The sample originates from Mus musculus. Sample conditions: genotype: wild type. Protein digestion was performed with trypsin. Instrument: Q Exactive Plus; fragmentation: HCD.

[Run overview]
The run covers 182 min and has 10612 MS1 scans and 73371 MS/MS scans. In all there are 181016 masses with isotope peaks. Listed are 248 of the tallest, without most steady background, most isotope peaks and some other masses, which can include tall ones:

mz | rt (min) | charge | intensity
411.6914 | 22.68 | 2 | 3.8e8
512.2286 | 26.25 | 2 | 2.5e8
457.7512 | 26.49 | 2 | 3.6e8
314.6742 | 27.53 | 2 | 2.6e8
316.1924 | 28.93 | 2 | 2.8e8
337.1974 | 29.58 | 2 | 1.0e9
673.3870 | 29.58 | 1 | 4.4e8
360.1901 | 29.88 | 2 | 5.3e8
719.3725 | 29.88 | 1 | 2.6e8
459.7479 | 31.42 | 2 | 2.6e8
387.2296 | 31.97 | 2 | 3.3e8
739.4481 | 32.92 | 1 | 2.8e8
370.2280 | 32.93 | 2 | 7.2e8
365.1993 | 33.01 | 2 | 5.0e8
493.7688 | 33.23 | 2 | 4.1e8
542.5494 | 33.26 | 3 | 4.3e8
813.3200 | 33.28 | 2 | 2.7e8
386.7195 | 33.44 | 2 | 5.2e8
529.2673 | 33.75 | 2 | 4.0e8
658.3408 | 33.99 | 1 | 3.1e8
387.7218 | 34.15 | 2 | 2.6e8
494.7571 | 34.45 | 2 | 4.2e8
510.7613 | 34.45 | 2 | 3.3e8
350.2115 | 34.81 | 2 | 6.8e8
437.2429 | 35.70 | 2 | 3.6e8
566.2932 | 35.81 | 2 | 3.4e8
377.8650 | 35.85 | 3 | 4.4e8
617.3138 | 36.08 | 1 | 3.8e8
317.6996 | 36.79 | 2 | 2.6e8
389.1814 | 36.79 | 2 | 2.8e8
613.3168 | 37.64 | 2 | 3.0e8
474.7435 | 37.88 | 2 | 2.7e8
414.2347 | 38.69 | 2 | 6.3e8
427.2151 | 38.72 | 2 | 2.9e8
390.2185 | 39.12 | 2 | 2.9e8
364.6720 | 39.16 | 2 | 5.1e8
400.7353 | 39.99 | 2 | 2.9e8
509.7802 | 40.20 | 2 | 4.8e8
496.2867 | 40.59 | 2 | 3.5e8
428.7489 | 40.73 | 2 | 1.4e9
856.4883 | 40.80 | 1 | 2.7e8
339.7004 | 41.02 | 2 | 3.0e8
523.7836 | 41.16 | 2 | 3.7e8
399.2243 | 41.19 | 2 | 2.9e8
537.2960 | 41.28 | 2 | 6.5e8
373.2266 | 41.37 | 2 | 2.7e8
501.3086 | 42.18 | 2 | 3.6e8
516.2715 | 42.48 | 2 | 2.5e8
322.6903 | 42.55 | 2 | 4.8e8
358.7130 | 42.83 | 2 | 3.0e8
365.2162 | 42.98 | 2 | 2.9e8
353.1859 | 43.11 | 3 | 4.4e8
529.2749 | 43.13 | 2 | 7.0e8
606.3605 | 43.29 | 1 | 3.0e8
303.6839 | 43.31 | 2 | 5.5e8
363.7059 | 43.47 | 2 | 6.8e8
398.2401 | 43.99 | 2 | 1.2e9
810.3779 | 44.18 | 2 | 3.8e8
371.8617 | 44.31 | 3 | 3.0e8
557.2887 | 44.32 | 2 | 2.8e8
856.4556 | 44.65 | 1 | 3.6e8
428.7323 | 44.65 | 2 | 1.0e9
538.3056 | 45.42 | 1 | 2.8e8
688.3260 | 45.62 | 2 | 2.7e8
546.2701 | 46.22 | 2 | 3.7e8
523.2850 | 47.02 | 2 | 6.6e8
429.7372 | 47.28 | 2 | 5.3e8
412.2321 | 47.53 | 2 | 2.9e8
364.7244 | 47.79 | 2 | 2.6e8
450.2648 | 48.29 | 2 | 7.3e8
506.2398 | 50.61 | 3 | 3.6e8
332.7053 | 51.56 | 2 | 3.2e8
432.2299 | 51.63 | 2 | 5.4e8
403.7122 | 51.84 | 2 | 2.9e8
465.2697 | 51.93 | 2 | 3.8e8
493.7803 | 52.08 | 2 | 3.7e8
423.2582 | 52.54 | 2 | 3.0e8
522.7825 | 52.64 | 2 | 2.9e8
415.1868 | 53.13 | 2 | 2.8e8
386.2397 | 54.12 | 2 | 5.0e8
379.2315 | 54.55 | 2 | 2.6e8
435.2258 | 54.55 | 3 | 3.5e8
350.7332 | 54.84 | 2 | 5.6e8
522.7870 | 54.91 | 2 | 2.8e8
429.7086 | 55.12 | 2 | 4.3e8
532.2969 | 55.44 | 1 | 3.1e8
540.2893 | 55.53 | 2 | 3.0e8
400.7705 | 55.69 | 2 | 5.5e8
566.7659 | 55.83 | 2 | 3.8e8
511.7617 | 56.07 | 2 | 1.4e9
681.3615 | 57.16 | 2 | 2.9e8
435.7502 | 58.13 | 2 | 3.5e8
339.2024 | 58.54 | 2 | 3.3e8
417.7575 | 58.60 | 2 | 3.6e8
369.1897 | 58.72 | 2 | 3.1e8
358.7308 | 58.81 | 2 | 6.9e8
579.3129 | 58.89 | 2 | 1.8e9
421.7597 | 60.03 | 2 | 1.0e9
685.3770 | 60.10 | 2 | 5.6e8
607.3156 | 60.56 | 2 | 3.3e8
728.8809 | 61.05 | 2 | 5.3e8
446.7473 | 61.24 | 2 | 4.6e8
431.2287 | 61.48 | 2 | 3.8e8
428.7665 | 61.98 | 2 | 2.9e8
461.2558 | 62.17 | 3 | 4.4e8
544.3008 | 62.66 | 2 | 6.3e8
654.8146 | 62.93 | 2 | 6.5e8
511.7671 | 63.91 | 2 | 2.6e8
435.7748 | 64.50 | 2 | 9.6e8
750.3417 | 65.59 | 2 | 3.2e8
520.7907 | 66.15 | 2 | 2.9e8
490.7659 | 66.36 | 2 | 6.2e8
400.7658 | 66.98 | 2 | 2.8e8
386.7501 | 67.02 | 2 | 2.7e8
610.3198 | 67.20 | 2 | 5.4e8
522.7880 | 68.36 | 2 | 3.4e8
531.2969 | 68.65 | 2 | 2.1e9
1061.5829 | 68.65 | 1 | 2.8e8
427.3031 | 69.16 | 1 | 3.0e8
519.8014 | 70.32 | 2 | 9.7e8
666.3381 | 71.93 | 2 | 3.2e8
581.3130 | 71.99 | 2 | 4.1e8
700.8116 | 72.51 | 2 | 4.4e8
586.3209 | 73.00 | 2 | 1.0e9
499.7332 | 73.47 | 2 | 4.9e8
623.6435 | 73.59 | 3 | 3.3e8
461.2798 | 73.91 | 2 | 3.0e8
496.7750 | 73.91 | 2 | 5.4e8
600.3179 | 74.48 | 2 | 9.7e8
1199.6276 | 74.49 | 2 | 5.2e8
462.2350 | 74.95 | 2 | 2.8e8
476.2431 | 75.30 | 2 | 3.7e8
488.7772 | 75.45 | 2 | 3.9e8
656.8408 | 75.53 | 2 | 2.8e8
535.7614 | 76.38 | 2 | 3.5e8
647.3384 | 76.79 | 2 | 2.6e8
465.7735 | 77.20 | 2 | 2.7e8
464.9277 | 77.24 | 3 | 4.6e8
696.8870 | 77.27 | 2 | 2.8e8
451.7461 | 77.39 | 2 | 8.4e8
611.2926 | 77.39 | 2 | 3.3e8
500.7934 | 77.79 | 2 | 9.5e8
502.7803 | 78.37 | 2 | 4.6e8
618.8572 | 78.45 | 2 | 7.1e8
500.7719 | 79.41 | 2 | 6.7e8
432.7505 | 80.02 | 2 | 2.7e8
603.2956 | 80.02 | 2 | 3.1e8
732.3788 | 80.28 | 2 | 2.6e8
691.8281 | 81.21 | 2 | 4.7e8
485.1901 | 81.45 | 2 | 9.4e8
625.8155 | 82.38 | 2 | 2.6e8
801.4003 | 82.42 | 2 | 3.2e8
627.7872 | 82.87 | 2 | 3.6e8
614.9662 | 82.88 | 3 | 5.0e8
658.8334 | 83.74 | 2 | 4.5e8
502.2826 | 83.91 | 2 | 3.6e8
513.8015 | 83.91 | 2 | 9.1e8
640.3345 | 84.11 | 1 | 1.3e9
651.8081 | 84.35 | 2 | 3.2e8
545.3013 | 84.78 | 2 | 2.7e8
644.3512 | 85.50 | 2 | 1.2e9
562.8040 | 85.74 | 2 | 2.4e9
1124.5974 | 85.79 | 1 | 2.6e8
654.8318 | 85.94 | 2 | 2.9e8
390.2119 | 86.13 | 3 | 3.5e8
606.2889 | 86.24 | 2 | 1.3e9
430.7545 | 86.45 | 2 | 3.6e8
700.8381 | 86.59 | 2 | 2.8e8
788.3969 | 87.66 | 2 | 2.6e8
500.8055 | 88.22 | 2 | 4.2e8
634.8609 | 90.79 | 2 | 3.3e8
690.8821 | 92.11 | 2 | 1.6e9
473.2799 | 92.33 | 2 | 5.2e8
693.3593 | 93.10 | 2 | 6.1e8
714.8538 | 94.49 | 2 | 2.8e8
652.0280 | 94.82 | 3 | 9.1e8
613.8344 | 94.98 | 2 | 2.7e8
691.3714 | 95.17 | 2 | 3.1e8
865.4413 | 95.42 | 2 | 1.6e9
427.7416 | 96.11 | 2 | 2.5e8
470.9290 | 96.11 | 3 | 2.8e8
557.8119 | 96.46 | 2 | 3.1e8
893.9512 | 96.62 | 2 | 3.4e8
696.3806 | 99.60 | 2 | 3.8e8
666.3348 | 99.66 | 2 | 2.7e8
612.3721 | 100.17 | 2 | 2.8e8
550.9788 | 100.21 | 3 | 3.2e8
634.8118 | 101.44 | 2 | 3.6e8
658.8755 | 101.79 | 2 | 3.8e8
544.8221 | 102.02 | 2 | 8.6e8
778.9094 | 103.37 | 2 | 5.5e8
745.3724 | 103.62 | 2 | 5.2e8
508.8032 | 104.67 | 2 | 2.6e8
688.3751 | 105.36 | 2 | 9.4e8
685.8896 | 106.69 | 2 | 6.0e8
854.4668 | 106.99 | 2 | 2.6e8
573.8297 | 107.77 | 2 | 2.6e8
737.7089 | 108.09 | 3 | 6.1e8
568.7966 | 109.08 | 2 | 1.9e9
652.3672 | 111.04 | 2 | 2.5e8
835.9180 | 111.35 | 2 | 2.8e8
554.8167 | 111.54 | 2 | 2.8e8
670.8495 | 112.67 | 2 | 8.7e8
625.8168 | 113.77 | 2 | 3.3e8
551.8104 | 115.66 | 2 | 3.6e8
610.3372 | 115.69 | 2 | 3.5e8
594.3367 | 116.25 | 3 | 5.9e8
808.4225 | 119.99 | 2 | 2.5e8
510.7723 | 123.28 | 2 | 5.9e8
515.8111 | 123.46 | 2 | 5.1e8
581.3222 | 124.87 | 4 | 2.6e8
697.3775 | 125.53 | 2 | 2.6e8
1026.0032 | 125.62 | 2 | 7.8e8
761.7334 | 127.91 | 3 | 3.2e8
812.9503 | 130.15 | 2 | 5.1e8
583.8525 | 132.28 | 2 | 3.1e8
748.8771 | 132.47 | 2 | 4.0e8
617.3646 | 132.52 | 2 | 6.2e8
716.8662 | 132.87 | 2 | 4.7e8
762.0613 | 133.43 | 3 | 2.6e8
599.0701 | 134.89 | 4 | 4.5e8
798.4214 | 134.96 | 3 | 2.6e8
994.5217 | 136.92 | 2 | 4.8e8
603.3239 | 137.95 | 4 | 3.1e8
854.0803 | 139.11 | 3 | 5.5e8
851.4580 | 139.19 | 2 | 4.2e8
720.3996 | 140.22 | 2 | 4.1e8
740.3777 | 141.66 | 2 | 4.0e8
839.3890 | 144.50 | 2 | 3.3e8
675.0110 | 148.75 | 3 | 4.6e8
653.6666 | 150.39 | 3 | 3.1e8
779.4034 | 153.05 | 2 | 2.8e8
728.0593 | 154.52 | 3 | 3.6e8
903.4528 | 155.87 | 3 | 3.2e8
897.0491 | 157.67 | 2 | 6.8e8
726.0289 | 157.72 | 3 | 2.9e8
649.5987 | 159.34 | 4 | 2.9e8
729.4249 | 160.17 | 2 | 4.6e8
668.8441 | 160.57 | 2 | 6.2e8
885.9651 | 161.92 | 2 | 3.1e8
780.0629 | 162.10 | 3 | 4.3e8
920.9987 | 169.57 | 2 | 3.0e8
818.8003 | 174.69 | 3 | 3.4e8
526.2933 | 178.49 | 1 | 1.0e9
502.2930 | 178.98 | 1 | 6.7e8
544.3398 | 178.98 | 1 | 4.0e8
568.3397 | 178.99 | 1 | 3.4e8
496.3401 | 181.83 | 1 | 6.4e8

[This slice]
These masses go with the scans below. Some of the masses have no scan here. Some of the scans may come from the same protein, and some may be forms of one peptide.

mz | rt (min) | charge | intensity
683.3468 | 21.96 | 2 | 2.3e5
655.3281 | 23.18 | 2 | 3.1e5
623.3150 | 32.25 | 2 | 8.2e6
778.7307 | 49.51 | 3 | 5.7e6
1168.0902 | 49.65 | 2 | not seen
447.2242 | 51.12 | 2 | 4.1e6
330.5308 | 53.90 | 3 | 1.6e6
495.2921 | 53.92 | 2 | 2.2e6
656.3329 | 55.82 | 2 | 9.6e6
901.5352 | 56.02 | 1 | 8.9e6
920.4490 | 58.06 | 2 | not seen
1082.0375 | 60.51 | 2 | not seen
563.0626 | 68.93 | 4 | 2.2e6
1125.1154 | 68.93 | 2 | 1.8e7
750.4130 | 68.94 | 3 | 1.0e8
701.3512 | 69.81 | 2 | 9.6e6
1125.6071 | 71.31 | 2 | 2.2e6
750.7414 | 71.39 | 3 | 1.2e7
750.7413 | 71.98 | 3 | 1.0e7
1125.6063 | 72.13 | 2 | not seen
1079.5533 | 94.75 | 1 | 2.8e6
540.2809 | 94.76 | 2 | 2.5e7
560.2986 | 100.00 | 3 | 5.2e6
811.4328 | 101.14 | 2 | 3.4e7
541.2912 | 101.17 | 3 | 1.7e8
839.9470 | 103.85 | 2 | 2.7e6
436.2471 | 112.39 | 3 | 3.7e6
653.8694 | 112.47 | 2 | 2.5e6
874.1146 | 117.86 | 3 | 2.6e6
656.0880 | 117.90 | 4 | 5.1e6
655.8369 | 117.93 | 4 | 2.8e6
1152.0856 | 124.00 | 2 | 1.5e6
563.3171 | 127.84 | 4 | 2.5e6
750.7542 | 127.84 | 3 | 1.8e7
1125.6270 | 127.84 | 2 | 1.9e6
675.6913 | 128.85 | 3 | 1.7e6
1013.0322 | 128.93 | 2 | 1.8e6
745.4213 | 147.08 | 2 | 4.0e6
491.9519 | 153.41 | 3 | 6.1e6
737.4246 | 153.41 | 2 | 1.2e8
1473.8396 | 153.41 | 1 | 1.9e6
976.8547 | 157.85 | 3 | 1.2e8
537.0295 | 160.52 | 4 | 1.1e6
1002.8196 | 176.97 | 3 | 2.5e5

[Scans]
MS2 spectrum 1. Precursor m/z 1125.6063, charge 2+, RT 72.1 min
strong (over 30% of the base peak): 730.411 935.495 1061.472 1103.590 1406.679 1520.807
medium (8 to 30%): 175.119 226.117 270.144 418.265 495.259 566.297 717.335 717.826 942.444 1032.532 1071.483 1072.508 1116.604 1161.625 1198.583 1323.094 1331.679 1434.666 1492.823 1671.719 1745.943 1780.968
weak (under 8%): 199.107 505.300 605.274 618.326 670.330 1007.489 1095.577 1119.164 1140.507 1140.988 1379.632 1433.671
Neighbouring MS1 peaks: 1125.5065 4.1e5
Suggested sequence: TPALSPQRPLTTQQ(+0.98)PQSGTLK
Chance of being right: 45%
Also possible: TPALSPQRPLTTQ(+0.98)QPQSGTLK - 20%; TPALSPQ(+0.98)RPLTTQQPQSGTLK - 20%
From: Synapsin-2 (Syn2, Q64332)
Ion assignments, assuming the first:
418.265  y4
505.300  y5
730.411  y7
1780.968  y16
199.107  b2
270.144  b3
1520.807  b14
1745.943  b16
1492.823  a14
1116.604  prec-H2O++

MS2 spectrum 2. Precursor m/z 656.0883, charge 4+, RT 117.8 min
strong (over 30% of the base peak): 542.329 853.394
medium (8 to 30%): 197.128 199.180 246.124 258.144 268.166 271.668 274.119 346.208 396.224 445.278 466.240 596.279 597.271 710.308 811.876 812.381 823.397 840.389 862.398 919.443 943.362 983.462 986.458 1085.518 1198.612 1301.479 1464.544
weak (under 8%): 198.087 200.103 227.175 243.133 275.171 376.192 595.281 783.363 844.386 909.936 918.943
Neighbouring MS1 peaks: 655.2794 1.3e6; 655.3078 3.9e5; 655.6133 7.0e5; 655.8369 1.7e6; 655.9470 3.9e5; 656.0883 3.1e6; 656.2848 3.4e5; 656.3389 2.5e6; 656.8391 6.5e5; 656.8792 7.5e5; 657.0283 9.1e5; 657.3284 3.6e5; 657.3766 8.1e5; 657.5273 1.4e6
Suggested sequence: GSALHEDIYVLHDN(+0.98)GTLEIPVAQK via the M+1 peak
Chance of being right: 90%
From: Neuronal cell adhesion molecule (Nrcam, Q810U4)
Ion assignments:
275.171  y2
346.208  y3
445.278  y4
542.329  y5
271.668  y5++
466.240  b5
595.281  b6
710.308  b7
823.397  b8
986.458  b9
1085.518  b10
1198.612  b11
783.363  b14++
811.876  b15++
862.398  b16++
918.943  b17++
983.462  b18++
258.144  y2-NH3
198.087  b3-H2O
853.394  b16-H2O++
909.936  b17-H2O++
197.128  int PV
200.103  int AQ
243.133  int LE
268.166  int PVA
396.224  int PVAQ
596.279  b6 isotope
812.381  b15++ isotope
919.443  b17++ isotope

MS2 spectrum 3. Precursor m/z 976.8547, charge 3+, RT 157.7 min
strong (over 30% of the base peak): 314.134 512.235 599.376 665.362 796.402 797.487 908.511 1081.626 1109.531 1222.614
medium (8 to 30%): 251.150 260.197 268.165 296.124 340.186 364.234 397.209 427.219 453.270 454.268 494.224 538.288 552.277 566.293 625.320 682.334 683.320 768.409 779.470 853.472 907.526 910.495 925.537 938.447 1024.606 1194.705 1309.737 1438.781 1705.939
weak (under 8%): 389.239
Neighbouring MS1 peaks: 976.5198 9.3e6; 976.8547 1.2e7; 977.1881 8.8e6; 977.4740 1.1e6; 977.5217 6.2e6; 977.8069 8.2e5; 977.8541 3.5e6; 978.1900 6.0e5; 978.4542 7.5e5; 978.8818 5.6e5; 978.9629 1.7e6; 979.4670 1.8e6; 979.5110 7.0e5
Suggested sequence: none found

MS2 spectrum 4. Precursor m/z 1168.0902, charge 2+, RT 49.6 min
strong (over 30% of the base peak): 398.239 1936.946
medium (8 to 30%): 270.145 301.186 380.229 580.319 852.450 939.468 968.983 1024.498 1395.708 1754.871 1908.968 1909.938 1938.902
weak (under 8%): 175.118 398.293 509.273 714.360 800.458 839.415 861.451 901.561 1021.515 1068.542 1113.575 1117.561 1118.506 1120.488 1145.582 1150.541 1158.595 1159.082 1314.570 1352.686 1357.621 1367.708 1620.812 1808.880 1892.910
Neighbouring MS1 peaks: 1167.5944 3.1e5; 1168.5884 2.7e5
Suggested sequence: TPPQRPPPQGGPGQPQGMQPPGK via the M+1 peak
Chance of being right: 90%
From: Synapsin-2 (Syn2, Q64332)
Ion assignments:
301.186  y3
398.239  y4
714.360  y7
939.468  y9
1754.871  y18
1068.542  y21++
580.319  b5
1113.575  b11
1395.708  b14
1620.812  b16
839.415  b17++
1808.880  b18
1936.946  b19
968.983  b19++
380.229  y4-H2O
509.273  y5-NH3
1367.708  a14
1158.595  prec-H2O++
1159.082  prec-NH3++

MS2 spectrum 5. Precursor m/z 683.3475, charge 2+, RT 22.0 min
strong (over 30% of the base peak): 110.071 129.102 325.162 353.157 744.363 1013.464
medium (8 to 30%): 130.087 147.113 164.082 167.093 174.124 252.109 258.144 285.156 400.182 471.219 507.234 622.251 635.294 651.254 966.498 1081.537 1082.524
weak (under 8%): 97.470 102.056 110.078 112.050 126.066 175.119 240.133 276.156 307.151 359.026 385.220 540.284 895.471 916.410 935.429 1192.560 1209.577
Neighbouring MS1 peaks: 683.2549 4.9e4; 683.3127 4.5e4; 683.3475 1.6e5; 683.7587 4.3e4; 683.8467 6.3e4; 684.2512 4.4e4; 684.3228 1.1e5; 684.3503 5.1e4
Suggested sequence: (+57.02)-VQDAVQQHQQK
Chance of being right: 75%
From: ATPase family AAA domain-containing protein 3A (Atad3a, Q925I1), if the peptide is right
Ion assignments:
147.113  y1
540.284  y4
895.471  y7
966.498  y8
1081.537  y9
285.156  b2
400.182  b3
471.219  b4
130.087  y1-NH3
258.144  y2-NH3
385.220  y3-H2O
1192.560  y10-NH3
129.102  a1
110.071  H immonium

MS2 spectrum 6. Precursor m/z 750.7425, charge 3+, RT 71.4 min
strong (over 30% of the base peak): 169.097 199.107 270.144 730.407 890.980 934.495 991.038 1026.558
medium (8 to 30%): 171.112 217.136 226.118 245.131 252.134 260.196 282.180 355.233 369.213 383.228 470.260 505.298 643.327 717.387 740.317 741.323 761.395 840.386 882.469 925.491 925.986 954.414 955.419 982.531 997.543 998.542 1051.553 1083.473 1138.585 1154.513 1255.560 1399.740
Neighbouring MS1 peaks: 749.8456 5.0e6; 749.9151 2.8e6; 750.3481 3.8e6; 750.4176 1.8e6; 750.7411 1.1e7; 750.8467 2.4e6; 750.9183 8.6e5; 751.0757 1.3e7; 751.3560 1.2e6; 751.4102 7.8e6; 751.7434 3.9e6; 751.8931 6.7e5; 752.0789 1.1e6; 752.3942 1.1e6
Suggested sequence: TPALSPQRPLTTQ(+0.98)QPQSGTLK
Chance of being right: 40%
Also possible: TPALSPQRPLTTQQ(+0.98)PQSGTLK - 40%
From: Synapsin-2 (Syn2, Q64332)
Ion assignments, assuming the first:
260.196  y2
505.298  y5
730.407  y7
1399.740  y13
890.980  y16++
934.495  y17++
991.038  y18++
1026.558  y19++
199.107  b2
270.144  b3
383.228  b4
470.260  b5
882.469  y16-NH3++
925.491  y17-H2O++
925.986  y17-NH3++
982.531  y18-NH3++
252.134  b3-H2O
171.112  a2
355.233  a4
169.097  int PA
226.118  int PQ
282.180  int PAL
369.213  int PALS

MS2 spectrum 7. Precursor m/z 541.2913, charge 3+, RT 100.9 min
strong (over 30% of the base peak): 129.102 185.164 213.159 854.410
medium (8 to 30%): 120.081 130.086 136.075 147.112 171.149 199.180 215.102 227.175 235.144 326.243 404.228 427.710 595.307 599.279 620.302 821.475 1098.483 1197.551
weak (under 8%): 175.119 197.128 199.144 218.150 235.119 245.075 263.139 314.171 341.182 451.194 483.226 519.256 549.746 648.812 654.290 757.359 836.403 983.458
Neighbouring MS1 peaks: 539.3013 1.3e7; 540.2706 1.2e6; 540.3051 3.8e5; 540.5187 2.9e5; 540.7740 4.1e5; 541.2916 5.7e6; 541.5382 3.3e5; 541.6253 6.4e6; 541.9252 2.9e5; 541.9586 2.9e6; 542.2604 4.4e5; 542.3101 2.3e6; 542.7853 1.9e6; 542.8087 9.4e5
Suggested sequence: VLLVVDEPHTDWAK
Chance of being right: 99%
From: Synapsin-2 (Syn2, Q64332)
Ion assignments:
147.112  y1
218.150  y2
404.228  y3
519.256  y4
620.302  y5
757.359  y6
854.410  y7
427.710  y7++
983.458  y8
1098.483  y9
549.746  y9++
1197.551  y10
599.279  y10++
648.812  y11++
213.159  b2
326.243  b3
129.102  y1-H2O
130.086  y1-NH3
836.403  y7-H2O
483.226  y8-H2O++
185.164  a2
171.149  int VV-CO
199.144  int VV
199.180  int LL-CO
215.102  int VD
227.175  int LL
235.119  int PH
245.075  int DE
314.171  int VVD
451.194  int PHTD

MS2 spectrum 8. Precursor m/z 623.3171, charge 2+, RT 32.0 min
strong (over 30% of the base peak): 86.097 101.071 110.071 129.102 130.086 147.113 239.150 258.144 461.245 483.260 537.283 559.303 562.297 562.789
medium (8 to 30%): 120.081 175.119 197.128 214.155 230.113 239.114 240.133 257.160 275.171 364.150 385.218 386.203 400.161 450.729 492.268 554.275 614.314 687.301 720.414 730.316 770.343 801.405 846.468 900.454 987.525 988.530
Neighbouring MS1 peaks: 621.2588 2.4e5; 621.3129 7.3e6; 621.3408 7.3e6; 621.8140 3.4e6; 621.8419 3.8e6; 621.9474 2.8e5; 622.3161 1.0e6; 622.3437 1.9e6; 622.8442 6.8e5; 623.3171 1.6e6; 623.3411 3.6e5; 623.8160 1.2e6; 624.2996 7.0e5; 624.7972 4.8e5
Suggested sequence: FN(+0.98)HTQTIQQK
Chance of being right: 98%
From: Neuronal cell adhesion molecule (Nrcam, Q810U4)
Ion assignments:
147.113  y1
275.171  y2
846.468  y7
492.268  y8++
400.161  b3
730.316  b6
129.102  y1-H2O
130.086  y1-NH3
257.160  y2-H2O
258.144  y2-NH3
385.218  y3-H2O
386.203  y3-NH3
483.260  y8-H2O++
614.314  prec-H2O++
86.097  L/I immonium
101.071  Q immonium
110.071  H immonium
120.081  F immonium

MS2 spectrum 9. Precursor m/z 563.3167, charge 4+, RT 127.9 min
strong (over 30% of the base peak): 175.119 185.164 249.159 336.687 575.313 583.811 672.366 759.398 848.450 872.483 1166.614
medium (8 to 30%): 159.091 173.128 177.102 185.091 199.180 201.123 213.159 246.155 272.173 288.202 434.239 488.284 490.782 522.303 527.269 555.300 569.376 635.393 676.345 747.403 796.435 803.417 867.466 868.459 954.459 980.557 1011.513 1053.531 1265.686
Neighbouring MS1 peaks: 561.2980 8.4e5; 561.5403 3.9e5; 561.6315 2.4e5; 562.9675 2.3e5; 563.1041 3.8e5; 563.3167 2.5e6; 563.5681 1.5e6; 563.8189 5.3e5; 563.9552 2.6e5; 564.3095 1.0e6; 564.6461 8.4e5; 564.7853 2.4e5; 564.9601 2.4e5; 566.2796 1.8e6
Suggested sequence: LVSRPQDALEGVILSPSLEAR
Chance of being right: 99%
From: ATPase family AAA domain-containing protein 3A (Atad3a, Q925I1)
Ion assignments:
175.119  y1
246.155  y2
488.284  y4
575.313  y5
672.366  y6
336.687  y6++
759.398  y7
872.483  y8
213.159  b2
796.435  b7
867.466  b8
434.239  b8++
980.557  b9
490.782  b9++
555.300  b10++
1166.614  b11
583.811  b11++
1265.686  b12
185.164  a2
173.128  int LS-CO
185.091  int SP
201.123  int LS

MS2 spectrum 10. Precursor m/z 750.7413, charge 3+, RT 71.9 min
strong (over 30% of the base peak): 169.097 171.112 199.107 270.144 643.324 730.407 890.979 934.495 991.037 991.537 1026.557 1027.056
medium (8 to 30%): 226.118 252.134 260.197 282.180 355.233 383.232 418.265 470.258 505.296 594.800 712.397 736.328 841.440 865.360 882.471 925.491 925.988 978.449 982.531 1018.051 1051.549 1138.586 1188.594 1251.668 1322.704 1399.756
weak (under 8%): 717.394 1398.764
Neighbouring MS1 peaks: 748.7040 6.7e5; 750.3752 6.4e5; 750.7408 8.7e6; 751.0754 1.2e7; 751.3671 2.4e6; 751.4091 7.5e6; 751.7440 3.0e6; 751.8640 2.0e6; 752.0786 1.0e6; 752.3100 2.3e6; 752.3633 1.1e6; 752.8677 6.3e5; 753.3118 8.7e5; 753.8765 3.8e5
Suggested sequence: TPALSPQRPLTTQ(+0.98)QPQSGTLK
Chance of being right: 15%
Also possible: TPALSPQRPLTTQQ(+0.98)PQSGTLK - 15%; TPALSPQ(+0.98)RPLTTQQPQSGTLK - 10%
From: Synapsin-2 (Syn2, Q64332), if the peptide is right
Ion assignments, assuming the first:
260.197  y2
418.265  y4
505.296  y5
730.407  y7
890.979  y16++
934.495  y17++
991.037  y18++
1026.557  y19++
199.107  b2
270.144  b3
383.232  b4
470.258  b5
712.397  y7-H2O
841.440  y8-NH3
882.471  y16-NH3++
925.491  y17-H2O++
925.988  y17-NH3++
982.531  y18-NH3++
1018.051  y19-NH3++
252.134  b3-H2O
171.112  a2
355.233  a4
169.097  int PA
226.118  int PQ
282.180  int PAL
991.537  y18++ isotope
1027.056  y19++ isotope

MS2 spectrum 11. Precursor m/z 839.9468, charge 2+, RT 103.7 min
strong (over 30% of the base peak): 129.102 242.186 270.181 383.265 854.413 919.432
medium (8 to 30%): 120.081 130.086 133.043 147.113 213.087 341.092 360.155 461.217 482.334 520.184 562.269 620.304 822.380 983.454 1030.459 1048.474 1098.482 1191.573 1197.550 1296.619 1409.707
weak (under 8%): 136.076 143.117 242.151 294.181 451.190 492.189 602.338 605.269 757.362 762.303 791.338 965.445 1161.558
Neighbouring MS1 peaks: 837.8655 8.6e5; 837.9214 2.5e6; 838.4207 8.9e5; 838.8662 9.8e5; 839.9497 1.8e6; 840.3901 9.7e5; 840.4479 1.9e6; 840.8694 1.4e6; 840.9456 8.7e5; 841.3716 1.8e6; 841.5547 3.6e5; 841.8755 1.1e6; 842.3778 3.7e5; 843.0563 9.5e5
Compared with scan 7, this peptide measures about 57.03 Da heavier. Recurring here: scan 7's y1, y5, y6, y7, y8, y9 and y10. Moved by the same mass: that scan's b2 to 270.181, b3 to 383.265.
Suggested sequence: (+57.02)-VLLVVDEPHTDWAK
Chance of being right: 65%
From: Synapsin-2 (Syn2, Q64332), if the peptide is right
Ion assignments:
147.113  y1
620.304  y5
757.362  y6
854.413  y7
983.454  y8
1098.482  y9
1197.550  y10
1296.619  y11
1409.707  y12
270.181  b2
383.265  b3
482.334  b4
130.086  y1-NH3
965.445  y8-H2O
129.102  a1
242.186  a2
451.190  int PHTD

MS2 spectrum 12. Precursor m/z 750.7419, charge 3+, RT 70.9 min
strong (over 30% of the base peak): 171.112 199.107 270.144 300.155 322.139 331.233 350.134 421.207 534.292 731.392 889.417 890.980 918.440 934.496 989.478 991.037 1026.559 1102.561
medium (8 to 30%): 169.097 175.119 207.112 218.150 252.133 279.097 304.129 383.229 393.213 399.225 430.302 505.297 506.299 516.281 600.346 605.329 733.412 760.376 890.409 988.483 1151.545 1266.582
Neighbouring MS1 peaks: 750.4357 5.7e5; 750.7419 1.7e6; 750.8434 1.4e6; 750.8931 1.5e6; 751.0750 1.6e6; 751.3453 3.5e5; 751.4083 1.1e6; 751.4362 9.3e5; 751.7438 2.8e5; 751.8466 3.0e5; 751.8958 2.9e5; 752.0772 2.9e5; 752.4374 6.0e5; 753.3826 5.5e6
Suggested sequence: TPALSPQRPLTTQQPQ(+0.98)SGTLK
Chance of being right: 85%
From: Synapsin-2 (Syn2, Q64332)
Ion assignments:
505.297  y5
731.392  y7
890.980  y16++
934.496  y17++
991.037  y18++
1026.559  y19++
199.107  b2
270.144  b3
383.229  b4
252.133  b3-H2O
171.112  a2

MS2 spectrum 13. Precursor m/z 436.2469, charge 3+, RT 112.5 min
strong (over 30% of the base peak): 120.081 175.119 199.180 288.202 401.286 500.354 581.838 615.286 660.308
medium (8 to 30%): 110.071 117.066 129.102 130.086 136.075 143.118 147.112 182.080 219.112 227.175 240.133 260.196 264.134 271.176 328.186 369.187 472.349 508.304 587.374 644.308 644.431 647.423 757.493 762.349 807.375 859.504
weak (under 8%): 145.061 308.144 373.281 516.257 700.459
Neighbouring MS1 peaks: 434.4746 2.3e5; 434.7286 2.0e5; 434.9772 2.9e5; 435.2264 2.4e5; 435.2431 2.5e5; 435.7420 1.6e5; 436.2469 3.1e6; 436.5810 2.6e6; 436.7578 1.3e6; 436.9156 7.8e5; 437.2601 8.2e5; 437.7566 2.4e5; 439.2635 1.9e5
Suggested sequence: (+57.02)-SFRPDFVLIR
Chance of being right: 90%
From: Synapsin-2 (Syn2, Q64332)
Ion assignments:
175.119  y1
288.202  y2
401.286  y3
500.354  y4
647.423  y5
859.504  y7
508.304  y8++
581.838  y9++
145.061  b1
660.308  b5
807.375  b6
271.176  y2-NH3
117.066  a1
264.134  a2
199.180  int LI-CO
227.175  int LI
369.187  int RPD
516.257  int FRPD
120.081  F immonium

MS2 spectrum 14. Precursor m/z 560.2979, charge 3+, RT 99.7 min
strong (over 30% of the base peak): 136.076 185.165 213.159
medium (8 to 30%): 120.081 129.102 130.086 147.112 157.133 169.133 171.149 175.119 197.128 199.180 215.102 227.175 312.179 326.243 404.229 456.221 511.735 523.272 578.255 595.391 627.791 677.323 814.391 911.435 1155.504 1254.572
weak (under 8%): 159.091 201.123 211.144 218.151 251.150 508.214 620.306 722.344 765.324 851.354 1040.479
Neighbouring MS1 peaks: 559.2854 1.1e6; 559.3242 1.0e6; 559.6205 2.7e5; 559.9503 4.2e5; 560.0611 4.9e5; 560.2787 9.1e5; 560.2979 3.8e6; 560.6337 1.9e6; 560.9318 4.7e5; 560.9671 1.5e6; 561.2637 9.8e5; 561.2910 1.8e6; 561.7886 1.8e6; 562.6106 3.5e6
Relative to scan 7, the neutral mass is about 57.02 Da heavier. The peaks in common include scan 7's b2, b3, y1, y2, y3 and y5. Shifted by that mass, divided by the ion's charge: scan 7's y7 to 911.435, y7++ to 456.221, y8 to 1040.479, y9 to 1155.504, y9++ to 578.255.
Suggested sequence: VLLVVDEPH(+57.02)TDWAK
Chance of being right: 75%
From: Synapsin-2 (Syn2, Q64332), if the peptide is right
Ion assignments:
147.112  y1
218.151  y2
404.229  y3
620.306  y5
911.435  y7
456.221  y7++
1040.479  y8
1155.504  y9
578.255  y9++
1254.572  y10
627.791  y10++
677.323  y11++
213.159  b2
326.243  b3
129.102  y1-H2O
130.086  y1-NH3
201.123  y2-NH3
511.735  y8-H2O++
185.165  a2
199.180  int LL-CO
215.102  int VD
227.175  int LL
508.214  int PH(+57.02)TD
159.091  W immonium

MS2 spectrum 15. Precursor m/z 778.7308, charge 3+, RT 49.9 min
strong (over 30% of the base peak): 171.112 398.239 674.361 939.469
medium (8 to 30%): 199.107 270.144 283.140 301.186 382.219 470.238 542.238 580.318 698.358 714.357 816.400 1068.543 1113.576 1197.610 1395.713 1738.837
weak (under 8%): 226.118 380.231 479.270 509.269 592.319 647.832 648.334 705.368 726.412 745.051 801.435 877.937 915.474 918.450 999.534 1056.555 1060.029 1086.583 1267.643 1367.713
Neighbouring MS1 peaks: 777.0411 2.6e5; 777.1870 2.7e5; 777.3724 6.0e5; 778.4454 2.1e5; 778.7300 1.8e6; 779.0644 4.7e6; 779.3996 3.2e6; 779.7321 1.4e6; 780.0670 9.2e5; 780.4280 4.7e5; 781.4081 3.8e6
Suggested sequence: TPPQRPPPQGGPGQPQGMQPPGK
Chance of being right: 90%
From: Synapsin-2 (Syn2, Q64332)
Ion assignments:
301.186  y3
398.239  y4
714.357  y7
939.469  y9
470.238  y9++
877.937  y18++
1068.543  y21++
745.051  y22+++
199.107  b2
580.318  b5
999.534  b9
1056.555  b10
1113.576  b11
1267.643  b13
1395.713  b14
698.358  b14++
380.231  y4-H2O
509.269  y5-NH3
1060.029  y21-NH3++
171.112  a2
1367.713  a14
226.118  int PQ
283.140  int PQG
382.219  int PQR
479.270  int PPQR
542.238  int PQGMQ

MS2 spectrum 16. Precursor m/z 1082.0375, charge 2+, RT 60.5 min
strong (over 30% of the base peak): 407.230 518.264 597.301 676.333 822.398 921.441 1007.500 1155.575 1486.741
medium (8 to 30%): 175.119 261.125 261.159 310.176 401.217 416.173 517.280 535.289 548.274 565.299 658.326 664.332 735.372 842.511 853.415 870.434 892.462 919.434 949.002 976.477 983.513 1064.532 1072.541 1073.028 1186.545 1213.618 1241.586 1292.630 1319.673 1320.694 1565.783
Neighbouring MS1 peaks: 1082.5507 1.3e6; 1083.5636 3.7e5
Suggested sequence: VERPDSQTNKPPHPSLLSC(+57.02) via the M+1 peak
Chance of being right: 90%
From: ATPase family AAA domain-containing protein 3A (Atad3a, Q925I1)
Ion assignments:
676.333  y6
1007.500  y9
1565.783  y14
597.301  b5
1155.575  b10
1486.741  b13
892.462  b16++
949.002  b17++
658.326  y6-H2O
983.513  b18-H2O++
1072.541  prec-H2O++
1073.028  prec-NH3++

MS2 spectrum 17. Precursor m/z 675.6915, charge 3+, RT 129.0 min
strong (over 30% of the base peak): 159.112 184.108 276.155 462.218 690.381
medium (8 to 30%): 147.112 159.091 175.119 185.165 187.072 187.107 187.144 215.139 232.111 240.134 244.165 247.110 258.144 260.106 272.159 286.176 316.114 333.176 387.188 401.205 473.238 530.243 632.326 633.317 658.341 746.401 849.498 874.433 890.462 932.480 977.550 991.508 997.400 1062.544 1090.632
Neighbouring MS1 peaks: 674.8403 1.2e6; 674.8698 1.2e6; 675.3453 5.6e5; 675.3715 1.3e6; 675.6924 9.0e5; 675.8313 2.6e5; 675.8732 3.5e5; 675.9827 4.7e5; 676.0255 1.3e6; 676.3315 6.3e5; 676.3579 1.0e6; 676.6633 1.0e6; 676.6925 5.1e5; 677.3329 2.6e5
Suggested sequence: SVVALTQTYATAEPFIDAK
Chance of being right: 90%
From: Synapsin-2 (Syn2, Q64332)
Ion assignments:
147.112  y1
333.176  y3
690.381  y6
890.462  y8
991.508  y9
1062.544  y10
187.107  b2
286.176  b3
159.112  a2
473.238  int PFID

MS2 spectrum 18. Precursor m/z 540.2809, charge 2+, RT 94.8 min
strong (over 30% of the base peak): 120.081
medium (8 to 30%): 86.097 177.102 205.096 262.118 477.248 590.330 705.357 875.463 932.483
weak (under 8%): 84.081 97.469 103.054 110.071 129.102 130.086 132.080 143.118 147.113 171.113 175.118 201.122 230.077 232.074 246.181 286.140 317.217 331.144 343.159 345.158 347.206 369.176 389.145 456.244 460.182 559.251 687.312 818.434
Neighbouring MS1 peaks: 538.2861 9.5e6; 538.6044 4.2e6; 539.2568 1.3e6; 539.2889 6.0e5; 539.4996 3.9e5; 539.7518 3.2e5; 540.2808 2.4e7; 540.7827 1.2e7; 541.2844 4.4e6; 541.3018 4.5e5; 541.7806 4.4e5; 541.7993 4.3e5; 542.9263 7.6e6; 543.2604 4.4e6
Suggested sequence: FGGLDIC(+57.02)AVK
Chance of being right: 99%
From: Synapsin-2 (Syn2, Q64332) (or a close relative)
Ion assignments:
147.113  y1
246.181  y2
317.217  y3
477.248  y4
590.330  y5
705.357  y6
818.434  y7
875.463  y8
932.483  y9
205.096  b2
262.118  b3
129.102  y1-H2O
130.086  y1-NH3
177.102  a2
143.118  int GL-CO
171.113  int GL
232.074  int C(+57.02)A
286.140  int GLD
331.144  int C(+57.02)AV
343.159  int GGLD
345.158  int IC(+57.02)A
389.145  int DIC(+57.02)
460.182  int DIC(+57.02)A
84.081  K-NH3 immonium
86.097  L/I immonium
120.081  F immonium

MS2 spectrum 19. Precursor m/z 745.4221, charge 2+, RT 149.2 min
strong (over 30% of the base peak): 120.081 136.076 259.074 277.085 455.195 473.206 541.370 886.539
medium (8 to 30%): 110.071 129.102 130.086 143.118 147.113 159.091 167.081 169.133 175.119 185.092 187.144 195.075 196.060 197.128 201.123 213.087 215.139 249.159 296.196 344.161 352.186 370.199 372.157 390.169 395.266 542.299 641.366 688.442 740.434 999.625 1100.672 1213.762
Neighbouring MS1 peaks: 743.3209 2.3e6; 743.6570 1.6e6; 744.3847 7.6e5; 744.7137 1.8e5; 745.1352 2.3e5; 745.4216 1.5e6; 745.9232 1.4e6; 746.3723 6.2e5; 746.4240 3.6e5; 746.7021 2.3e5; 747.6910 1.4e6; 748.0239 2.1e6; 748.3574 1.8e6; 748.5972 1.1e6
Suggested sequence: EM(+15.99)LTLPTFPVVVK
Chance of being right: 99%
From: Synapsin-2 (Syn2, Q64332)
Ion assignments:
147.113  y1
541.370  y5
688.442  y6
886.539  y8
999.625  y9
1100.672  y10
1213.762  y11
277.085  b2
390.169  b3
129.102  y1-H2O
130.086  y1-NH3
213.087  b2-CH4SO
259.074  b2-H2O
372.157  b3-H2O
473.206  b4-H2O
169.133  int PV-CO
187.144  int LT-CO
197.128  int PV
215.139  int LT
296.196  int PVV
395.266  int PVVV
542.299  int PTFPV
641.366  int PTFPVV
120.081  F immonium

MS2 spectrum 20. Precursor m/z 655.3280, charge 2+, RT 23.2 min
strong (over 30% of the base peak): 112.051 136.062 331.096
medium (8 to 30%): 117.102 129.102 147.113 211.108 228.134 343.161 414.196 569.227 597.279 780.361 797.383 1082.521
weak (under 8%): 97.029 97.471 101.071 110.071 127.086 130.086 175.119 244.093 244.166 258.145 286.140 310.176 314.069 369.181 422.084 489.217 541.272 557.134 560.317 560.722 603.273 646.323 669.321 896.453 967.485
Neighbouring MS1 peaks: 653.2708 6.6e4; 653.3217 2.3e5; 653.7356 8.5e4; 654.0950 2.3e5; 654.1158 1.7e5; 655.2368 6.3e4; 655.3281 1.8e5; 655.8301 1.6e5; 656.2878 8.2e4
Suggested sequence: VQDAVQQHQQ(+0.98)K
Chance of being right: 55%
Also possible: VQDAVQQHQ(+0.98)QK - 40%
From: ATPase family AAA domain-containing protein 3A (Atad3a, Q925I1)
Ion assignments, assuming the first:
147.113  y1
541.272  y4
669.321  y5
797.383  y6
896.453  y7
967.485  y8
1082.521  y9
228.134  b2
343.161  b3
414.196  b4
129.102  y1-H2O
130.086  y1-NH3
258.145  y2-H2O
780.361  y6-NH3
597.279  y10-NH3++
211.108  b2-NH3
646.323  prec-H2O++
286.140  int DAV
101.071  Q immonium
110.071  H immonium

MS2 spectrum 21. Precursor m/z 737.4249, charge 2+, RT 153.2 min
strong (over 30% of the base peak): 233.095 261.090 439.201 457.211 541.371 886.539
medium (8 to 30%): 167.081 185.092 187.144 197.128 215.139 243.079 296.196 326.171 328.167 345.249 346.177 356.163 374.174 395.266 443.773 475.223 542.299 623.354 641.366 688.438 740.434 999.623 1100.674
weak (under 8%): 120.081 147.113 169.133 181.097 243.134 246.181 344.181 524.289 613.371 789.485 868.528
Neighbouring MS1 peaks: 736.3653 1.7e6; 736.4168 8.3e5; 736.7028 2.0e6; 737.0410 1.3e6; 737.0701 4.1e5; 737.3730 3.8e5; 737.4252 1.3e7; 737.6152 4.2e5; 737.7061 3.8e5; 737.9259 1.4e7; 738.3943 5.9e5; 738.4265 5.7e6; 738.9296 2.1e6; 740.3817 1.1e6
Compared with scan 19, the neutral mass is about 15.99 Da lighter. The peaks in common include scan 19's y1, y5, y6, y8, y9 and y10. Shifted by that mass: scan 19's b2 to 261.090, b3 to 374.174.
Suggested sequence: EMLTLPTFPVVVK
Chance of being right: 99%
From: Synapsin-2 (Syn2, Q64332)
Ion assignments:
147.113  y1
246.181  y2
345.249  y3
541.371  y5
688.438  y6
789.485  y7
886.539  y8
443.773  y8++
999.623  y9
1100.674  y10
261.090  b2
374.174  b3
475.223  b4
868.528  y8-H2O
243.079  b2-H2O
356.163  b3-H2O
457.211  b4-H2O
233.095  a2
346.177  a3
169.133  int PV-CO
187.144  int LT-CO
197.128  int PV
215.139  int LT
296.196  int PVV
395.266  int PVVV
542.299  int PTFPV
641.366  int PTFPVV
120.081  F immonium

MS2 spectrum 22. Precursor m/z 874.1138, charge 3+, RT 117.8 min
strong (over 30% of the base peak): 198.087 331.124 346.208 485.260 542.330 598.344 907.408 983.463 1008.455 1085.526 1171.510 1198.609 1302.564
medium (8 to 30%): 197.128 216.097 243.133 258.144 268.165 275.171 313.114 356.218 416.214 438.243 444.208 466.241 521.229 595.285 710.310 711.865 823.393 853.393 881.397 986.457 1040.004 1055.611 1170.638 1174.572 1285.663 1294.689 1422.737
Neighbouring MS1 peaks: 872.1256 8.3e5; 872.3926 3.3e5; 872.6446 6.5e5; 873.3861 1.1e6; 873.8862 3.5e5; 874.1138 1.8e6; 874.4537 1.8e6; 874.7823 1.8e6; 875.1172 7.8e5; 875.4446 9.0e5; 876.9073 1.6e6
Suggested sequence: GSALHEDIYVLHDN(+0.98)GTLEIPVAQK
Chance of being right: 99%
From: Neuronal cell adhesion molecule (Nrcam, Q810U4)
Ion assignments:
275.171  y2
346.208  y3
542.330  y5
1055.611  y10
1170.638  y11
1285.663  y12
711.865  y13++
216.097  b3
466.241  b5
595.285  b6
710.310  b7
823.393  b8
986.457  b9
1085.526  b10
1198.609  b11
983.463  b18++
1040.004  b19++
258.144  y2-NH3
198.087  b3-H2O
853.393  b16-H2O++
438.243  a5
197.128  int PV
243.133  int LE
268.165  int PVA
356.218  int LEI

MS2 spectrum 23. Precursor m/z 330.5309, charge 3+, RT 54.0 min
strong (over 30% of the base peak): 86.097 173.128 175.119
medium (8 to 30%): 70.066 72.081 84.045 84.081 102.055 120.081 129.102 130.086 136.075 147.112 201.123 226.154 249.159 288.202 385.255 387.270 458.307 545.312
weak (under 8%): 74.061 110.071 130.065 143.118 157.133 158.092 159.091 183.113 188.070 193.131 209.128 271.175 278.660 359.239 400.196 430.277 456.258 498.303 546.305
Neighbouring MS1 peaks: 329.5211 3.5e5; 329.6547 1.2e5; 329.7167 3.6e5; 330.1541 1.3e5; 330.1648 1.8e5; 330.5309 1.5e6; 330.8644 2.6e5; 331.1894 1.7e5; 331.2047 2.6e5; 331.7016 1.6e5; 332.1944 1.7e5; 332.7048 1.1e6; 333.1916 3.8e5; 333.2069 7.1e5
Suggested sequence: KPFTEVIR
Chance of being right: 99%
From: Alanine aminotransferase 2 (Gpt2, Q8BGT5) (or a close relative)
Ion assignments:
175.119  y1
288.202  y2
387.270  y3
226.154  b2
158.092  y1-NH3
271.175  y2-NH3
498.303  y4-H2O
209.128  b2-NH3
456.258  b4-H2O
70.066  P immonium
72.081  V immonium
74.061  T immonium
84.045  E-H2O immonium
84.081  K-NH3 immonium
86.097  L/I immonium
102.055  E immonium
120.081  F immonium

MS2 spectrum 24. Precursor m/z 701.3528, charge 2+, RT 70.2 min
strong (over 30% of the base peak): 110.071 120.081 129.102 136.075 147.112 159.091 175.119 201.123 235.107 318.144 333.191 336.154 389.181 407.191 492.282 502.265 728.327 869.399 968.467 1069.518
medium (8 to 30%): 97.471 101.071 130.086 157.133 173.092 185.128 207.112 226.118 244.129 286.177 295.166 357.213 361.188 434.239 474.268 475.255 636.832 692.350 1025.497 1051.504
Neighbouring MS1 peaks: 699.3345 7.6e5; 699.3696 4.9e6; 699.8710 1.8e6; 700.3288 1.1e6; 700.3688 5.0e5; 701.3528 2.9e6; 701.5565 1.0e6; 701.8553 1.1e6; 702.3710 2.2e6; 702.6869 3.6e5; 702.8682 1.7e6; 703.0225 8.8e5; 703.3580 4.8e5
Suggested sequence: ELRPN(+0.98)EEVTWK
Chance of being right: 90%
From: NADH dehydrogenase [ubiquinone] 1 beta subcomplex subunit 1 (Ndufb1, P0DN34)
Ion assignments:
147.112  y1
333.191  y2
434.239  y3
636.832  y10++
869.399  b7
968.467  b8
1069.518  b9
129.102  y1-H2O
130.086  y1-NH3
1051.504  b9-H2O
692.350  prec-H2O++
159.091  W immonium

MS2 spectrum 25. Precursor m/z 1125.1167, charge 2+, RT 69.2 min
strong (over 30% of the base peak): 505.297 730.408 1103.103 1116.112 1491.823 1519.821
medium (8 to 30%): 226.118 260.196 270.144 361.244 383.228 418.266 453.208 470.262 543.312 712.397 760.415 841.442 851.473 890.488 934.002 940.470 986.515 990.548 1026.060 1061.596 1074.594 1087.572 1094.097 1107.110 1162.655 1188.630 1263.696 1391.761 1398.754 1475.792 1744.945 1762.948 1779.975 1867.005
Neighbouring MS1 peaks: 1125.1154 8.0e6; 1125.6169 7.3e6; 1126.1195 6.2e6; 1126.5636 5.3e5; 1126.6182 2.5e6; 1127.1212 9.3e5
Against scan 12, this peptide measures about 0.99 Da lighter. Recurring here: that scan's b3, b4 and y5. Shifted by that mass, divided by the ion's charge: scan 12's y7 to 730.408, y16++ to 890.488, y17++ to 934.002, y18++ to 990.548, y19++ to 1026.060.
Suggested sequence: TPALSPQRPLTTQQPQSGTLK
Chance of being right: 99%
From: Synapsin-2 (Syn2, Q64332)
Ion assignments:
260.196  y2
361.244  y3
418.266  y4
505.297  y5
730.408  y7
986.515  y9
1087.572  y10
1188.630  y11
1398.754  y13
1779.975  y16
890.488  y16++
1867.005  y17
934.002  y17++
990.548  y18++
1026.060  y19++
1074.594  y20++
270.144  b3
383.228  b4
470.262  b5
851.473  b8
1061.596  b10
1162.655  b11
1263.696  b12
1391.761  b13
1519.821  b14
760.415  b14++
1744.945  b16
712.397  y7-H2O
841.442  y8-NH3
1762.948  y16-NH3
1491.823  a14
1116.112  prec-H2O++
226.118  int PQ

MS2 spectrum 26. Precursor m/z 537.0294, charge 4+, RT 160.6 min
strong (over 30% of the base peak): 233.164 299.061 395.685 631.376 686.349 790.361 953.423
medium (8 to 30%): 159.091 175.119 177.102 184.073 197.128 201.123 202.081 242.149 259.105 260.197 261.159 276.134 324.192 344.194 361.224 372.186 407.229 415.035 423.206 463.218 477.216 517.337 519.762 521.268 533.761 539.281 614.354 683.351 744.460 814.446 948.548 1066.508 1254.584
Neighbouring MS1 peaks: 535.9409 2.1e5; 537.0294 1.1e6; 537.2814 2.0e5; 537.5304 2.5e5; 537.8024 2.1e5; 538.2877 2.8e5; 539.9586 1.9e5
Suggested sequence: RHFFSDYLMGFINSGILK
Chance of being right: 99%
From: Lymphocyte antigen 6H (Ly6h, Q9WUC3)
Ion assignments:
260.197  y2
517.337  y5
631.376  y6
744.460  y7
948.548  y9
790.361  b6
395.685  b6++
953.423  b7
477.216  b7++
1066.508  b8
533.761  b8++
614.354  y6-NH3
184.073  int NS-H2O
202.081  int NS
233.164  int FI-CO
259.105  int NSG
261.159  int FI
372.186  int INSG

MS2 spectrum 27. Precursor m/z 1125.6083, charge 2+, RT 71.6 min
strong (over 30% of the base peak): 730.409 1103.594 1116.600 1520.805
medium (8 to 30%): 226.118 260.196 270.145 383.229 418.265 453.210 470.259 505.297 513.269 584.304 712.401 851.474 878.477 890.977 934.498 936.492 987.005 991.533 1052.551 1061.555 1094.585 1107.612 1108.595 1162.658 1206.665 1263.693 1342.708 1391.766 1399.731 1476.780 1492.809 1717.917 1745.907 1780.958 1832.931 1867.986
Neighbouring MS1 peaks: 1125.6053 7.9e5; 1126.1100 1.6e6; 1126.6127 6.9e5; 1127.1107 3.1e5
Same neutral mass as scan 12, at another charge. A modification may sit on another residue here, which would move the fragments between the two sites. Shared peaks include that scan's b3, b4, y5, y16++ and y17++.
Suggested sequence: TPALSPQRPLTTQQ(+0.98)PQSGTLK
Chance of being right: 98%
From: Synapsin-2 (Syn2, Q64332)
Ion assignments:
260.196  y2
418.265  y4
505.297  y5
730.409  y7
1399.731  y13
1780.958  y16
890.977  y16++
1867.986  y17
934.498  y17++
270.145  b3
383.229  b4
470.259  b5
851.474  b8
1162.658  b11
1263.693  b12
1391.766  b13
1520.805  b14
1745.907  b16
1832.931  b17
1052.551  b20++
712.401  y7-H2O
936.492  b18-H2O++
987.005  b19-H2O++
1492.809  a14
1717.917  a16
1116.600  prec-H2O++
226.118  int PQ
584.304  int PQSGTL

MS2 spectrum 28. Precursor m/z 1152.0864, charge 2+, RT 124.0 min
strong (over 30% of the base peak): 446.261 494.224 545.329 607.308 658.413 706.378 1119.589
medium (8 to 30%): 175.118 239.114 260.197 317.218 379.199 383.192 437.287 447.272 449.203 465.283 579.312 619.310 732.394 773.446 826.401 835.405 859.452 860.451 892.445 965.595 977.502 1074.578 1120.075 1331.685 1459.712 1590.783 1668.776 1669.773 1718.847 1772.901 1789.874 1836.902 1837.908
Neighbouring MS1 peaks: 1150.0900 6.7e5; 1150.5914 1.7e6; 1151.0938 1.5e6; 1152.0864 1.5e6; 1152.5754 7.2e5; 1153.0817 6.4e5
Suggested sequence: EALSLAQMQEQTLQLEQQSK
Chance of being right: 90%
From: ATPase family AAA domain-containing protein 3A (Atad3a, Q925I1)
Ion assignments:
619.310  y5
732.394  y6
860.451  y7
1074.578  y9
1331.685  y11
1590.783  y13
1718.847  y14
1789.874  y15
383.192  b4-H2O
826.401  b8-H2O

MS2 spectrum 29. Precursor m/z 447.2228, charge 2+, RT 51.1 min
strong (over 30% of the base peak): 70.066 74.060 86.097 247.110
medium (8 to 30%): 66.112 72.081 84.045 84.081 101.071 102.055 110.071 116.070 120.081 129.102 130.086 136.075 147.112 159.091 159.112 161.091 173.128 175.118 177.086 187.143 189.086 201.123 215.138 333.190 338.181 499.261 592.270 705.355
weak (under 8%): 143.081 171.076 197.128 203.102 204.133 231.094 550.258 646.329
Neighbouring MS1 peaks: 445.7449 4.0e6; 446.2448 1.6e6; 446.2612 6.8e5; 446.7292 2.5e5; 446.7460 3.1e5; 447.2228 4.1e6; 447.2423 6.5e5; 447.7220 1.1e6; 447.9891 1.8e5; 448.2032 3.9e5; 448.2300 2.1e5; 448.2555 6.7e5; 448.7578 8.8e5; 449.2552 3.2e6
Suggested sequence: TSISGN(+0.98)WK
Chance of being right: 95%
From: Synapsin-2 (Syn2, Q64332) (or a close relative)
Ion assignments:
147.112  y1
333.190  y2
592.270  y5
705.355  y6
189.086  b2
129.102  y1-H2O
130.086  y1-NH3
171.076  b2-H2O
74.060  a1
161.091  a2
84.081  K-NH3 immonium
86.097  L/I immonium
159.091  W immonium

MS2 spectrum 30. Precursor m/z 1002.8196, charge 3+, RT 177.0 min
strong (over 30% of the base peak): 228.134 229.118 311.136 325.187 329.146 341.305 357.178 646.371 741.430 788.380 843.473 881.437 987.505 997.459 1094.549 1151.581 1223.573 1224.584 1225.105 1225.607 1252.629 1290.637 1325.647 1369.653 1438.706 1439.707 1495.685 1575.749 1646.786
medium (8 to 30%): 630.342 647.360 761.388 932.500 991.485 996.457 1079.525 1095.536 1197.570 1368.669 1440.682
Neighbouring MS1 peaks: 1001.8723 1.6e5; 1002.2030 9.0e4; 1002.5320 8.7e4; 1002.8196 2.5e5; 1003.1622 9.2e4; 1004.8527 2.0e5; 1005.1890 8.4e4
Suggested sequence: VEQAEFSELN(+0.98)LVAHADGTYAVDMQVLR
Chance of being right: 35%
Also possible: VEQAEFSELNLVAHADGTYAVDMQVLR via the M+1 peak - 15%; VEQ(+0.98)AEFSELNLVAHADGTYAVDMQVLR - 5%
From: Synapsin-2 (Syn2, Q64332), if the peptide is right
Ion assignments, assuming the first:
646.371  y5
761.388  y6
1094.549  y9
1252.629  y11
1438.706  y13
1575.749  y14
788.380  y14++
1646.786  y15
987.505  y18++
1225.607  y22++
1325.647  y24++
229.118  b2
357.178  b3
228.134  int QV
311.136  int EQA-H2O
329.146  int EQA
1439.707  y13 isotope

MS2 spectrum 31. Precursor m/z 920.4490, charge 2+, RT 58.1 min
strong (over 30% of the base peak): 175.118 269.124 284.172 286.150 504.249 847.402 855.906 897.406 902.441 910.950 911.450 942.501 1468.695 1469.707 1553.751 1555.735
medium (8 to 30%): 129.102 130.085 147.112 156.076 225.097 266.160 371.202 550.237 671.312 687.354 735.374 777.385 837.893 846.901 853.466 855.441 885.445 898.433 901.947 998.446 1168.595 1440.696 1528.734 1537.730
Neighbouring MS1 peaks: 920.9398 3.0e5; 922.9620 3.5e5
Suggested sequence: ERPPTFLTPEGNESHK via the M+1 peak
Chance of being right: 90%
From: Neuronal cell adhesion molecule (Nrcam, Q810U4)
Ion assignments:
147.112  y1
284.172  y2
371.202  y3
671.312  y6
897.406  y8
998.446  y9
1553.751  y14
777.385  y14++
855.441  y15++
286.150  b2
942.501  b8
1168.595  b10
1468.695  b13
1555.735  b14
846.901  b15++
129.102  y1-H2O
130.085  y1-NH3
266.160  y2-H2O
269.124  b2-NH3
1537.730  b14-H2O
837.893  b15-H2O++
910.950  prec-H2O++
911.450  prec-NH3++
225.097  int SH
847.402  b15++ isotope
1469.707  b13 isotope

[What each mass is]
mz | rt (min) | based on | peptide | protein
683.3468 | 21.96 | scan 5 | (+57.02)-VQDAVQQHQQK (uncertain) | Atad3a, if the peptide is right
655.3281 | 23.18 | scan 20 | VQDAVQQHQQ(+0.98)K (site uncertain) | Atad3a
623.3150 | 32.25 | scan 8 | FN(+0.98)HTQTIQQK | Nrcam
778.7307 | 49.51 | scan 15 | TPPQRPPPQGGPGQPQGMQPPGK | Syn2
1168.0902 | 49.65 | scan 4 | TPPQRPPPQGGPGQPQGMQPPGK via the M+1 peak | Syn2
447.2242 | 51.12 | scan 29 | TSISGN(+0.98)WK | Syn2 (or a close relative)
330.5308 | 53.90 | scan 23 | KPFTEVIR | Gpt2 (or a close relative)
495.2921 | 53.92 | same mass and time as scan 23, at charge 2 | KPFTEVIR | Gpt2 (or a close relative)
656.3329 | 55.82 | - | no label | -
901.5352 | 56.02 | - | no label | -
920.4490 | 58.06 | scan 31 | ERPPTFLTPEGNESHK via the M+1 peak | Nrcam
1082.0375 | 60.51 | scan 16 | VERPDSQTNKPPHPSLLSC(+57.02) via the M+1 peak | Atad3a
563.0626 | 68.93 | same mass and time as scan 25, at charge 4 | TPALSPQRPLTTQQPQSGTLK | Syn2
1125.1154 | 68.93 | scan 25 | TPALSPQRPLTTQQPQSGTLK | Syn2
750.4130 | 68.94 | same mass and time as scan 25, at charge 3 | TPALSPQRPLTTQQPQSGTLK | Syn2
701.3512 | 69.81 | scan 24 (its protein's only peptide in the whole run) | ELRPN(+0.98)EEVTWK | Ndufb1 (rests on one peptide)
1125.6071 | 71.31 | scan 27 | TPALSPQRPLTTQQ(+0.98)PQSGTLK | Syn2
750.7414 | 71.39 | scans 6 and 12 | TPALSPQRPLTTQQPQ(+0.98)SGTLK | Syn2
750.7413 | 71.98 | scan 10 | TPALSPQRPLTTQ(+0.98)QPQSGTLK (only a guess) | Syn2, if the peptide is right
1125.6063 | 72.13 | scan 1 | TPALSPQRPLTTQQ(+0.98)PQSGTLK (site uncertain) | Syn2
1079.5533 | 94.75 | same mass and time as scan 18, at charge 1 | FGGLDIC(+57.02)AVK | Syn2 (or a close relative)
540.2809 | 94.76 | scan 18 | FGGLDIC(+57.02)AVK | Syn2 (or a close relative)
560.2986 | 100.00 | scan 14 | VLLVVDEPH(+57.02)TDWAK (uncertain) | Syn2, if the peptide is right
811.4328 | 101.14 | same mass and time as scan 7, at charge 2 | VLLVVDEPHTDWAK | Syn2
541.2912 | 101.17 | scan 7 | VLLVVDEPHTDWAK | Syn2
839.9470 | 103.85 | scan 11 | (+57.02)-VLLVVDEPHTDWAK (uncertain) | Syn2, if the peptide is right
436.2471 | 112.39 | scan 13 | (+57.02)-SFRPDFVLIR | Syn2
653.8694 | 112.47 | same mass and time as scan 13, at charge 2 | (+57.02)-SFRPDFVLIR | Syn2
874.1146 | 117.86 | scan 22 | GSALHEDIYVLHDN(+0.98)GTLEIPVAQK | Nrcam
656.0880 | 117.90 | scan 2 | GSALHEDIYVLHDN(+0.98)GTLEIPVAQK via the M+1 peak | Nrcam
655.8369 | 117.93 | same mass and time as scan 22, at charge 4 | GSALHEDIYVLHDN(+0.98)GTLEIPVAQK | Nrcam
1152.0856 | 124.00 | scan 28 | EALSLAQMQEQTLQLEQQSK | Atad3a
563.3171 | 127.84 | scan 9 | LVSRPQDALEGVILSPSLEAR | Atad3a
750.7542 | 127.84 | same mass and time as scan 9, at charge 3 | LVSRPQDALEGVILSPSLEAR | Atad3a
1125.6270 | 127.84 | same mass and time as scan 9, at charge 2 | LVSRPQDALEGVILSPSLEAR | Atad3a
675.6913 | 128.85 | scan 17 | SVVALTQTYATAEPFIDAK | Syn2
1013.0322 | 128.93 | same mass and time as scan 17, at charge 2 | SVVALTQTYATAEPFIDAK | Syn2
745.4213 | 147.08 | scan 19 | EM(+15.99)LTLPTFPVVVK | Syn2
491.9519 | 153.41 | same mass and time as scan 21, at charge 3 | EMLTLPTFPVVVK | Syn2
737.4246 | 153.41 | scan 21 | EMLTLPTFPVVVK | Syn2
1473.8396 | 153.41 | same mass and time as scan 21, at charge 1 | EMLTLPTFPVVVK | Syn2
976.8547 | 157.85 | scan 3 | no label | -
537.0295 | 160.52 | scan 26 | RHFFSDYLMGFINSGILK | Ly6h
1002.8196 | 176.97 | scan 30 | VEQAEFSELN(+0.98)LVAHADGTYAVDMQVLR (only a guess) | Syn2, if the peptide is right

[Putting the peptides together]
- Scans 1, 4, 6, 7, 12, 13, 15, 17, 18, 19, 21, 25, 27 and 29: 8 peptides of Synapsin-2 (Syn2, Q64332). These scans cover residues 116-129, 178-187, 258-270, 294-312, 330-337, 365-374, 422-442 and 449-471 of its 586 residues. 2 of the peptides could also come from a close relative. Scans 10, 11, 14 and 30 may belong here too.
- Scans 2, 8, 22 and 31: 3 peptides of Neuronal cell adhesion molecule (Nrcam, Q810U4). These scans cover residues 216-225, 259-274 and 488-511 of its 1256 residues.
- Scans 9, 16, 20 and 28: 4 peptides of ATPase family AAA domain-containing protein 3A (Atad3a, Q925I1). These scans cover residues 72-91, 306-326, 557-567 and 573-591 of its 591 residues. Scan 5 may belong here too.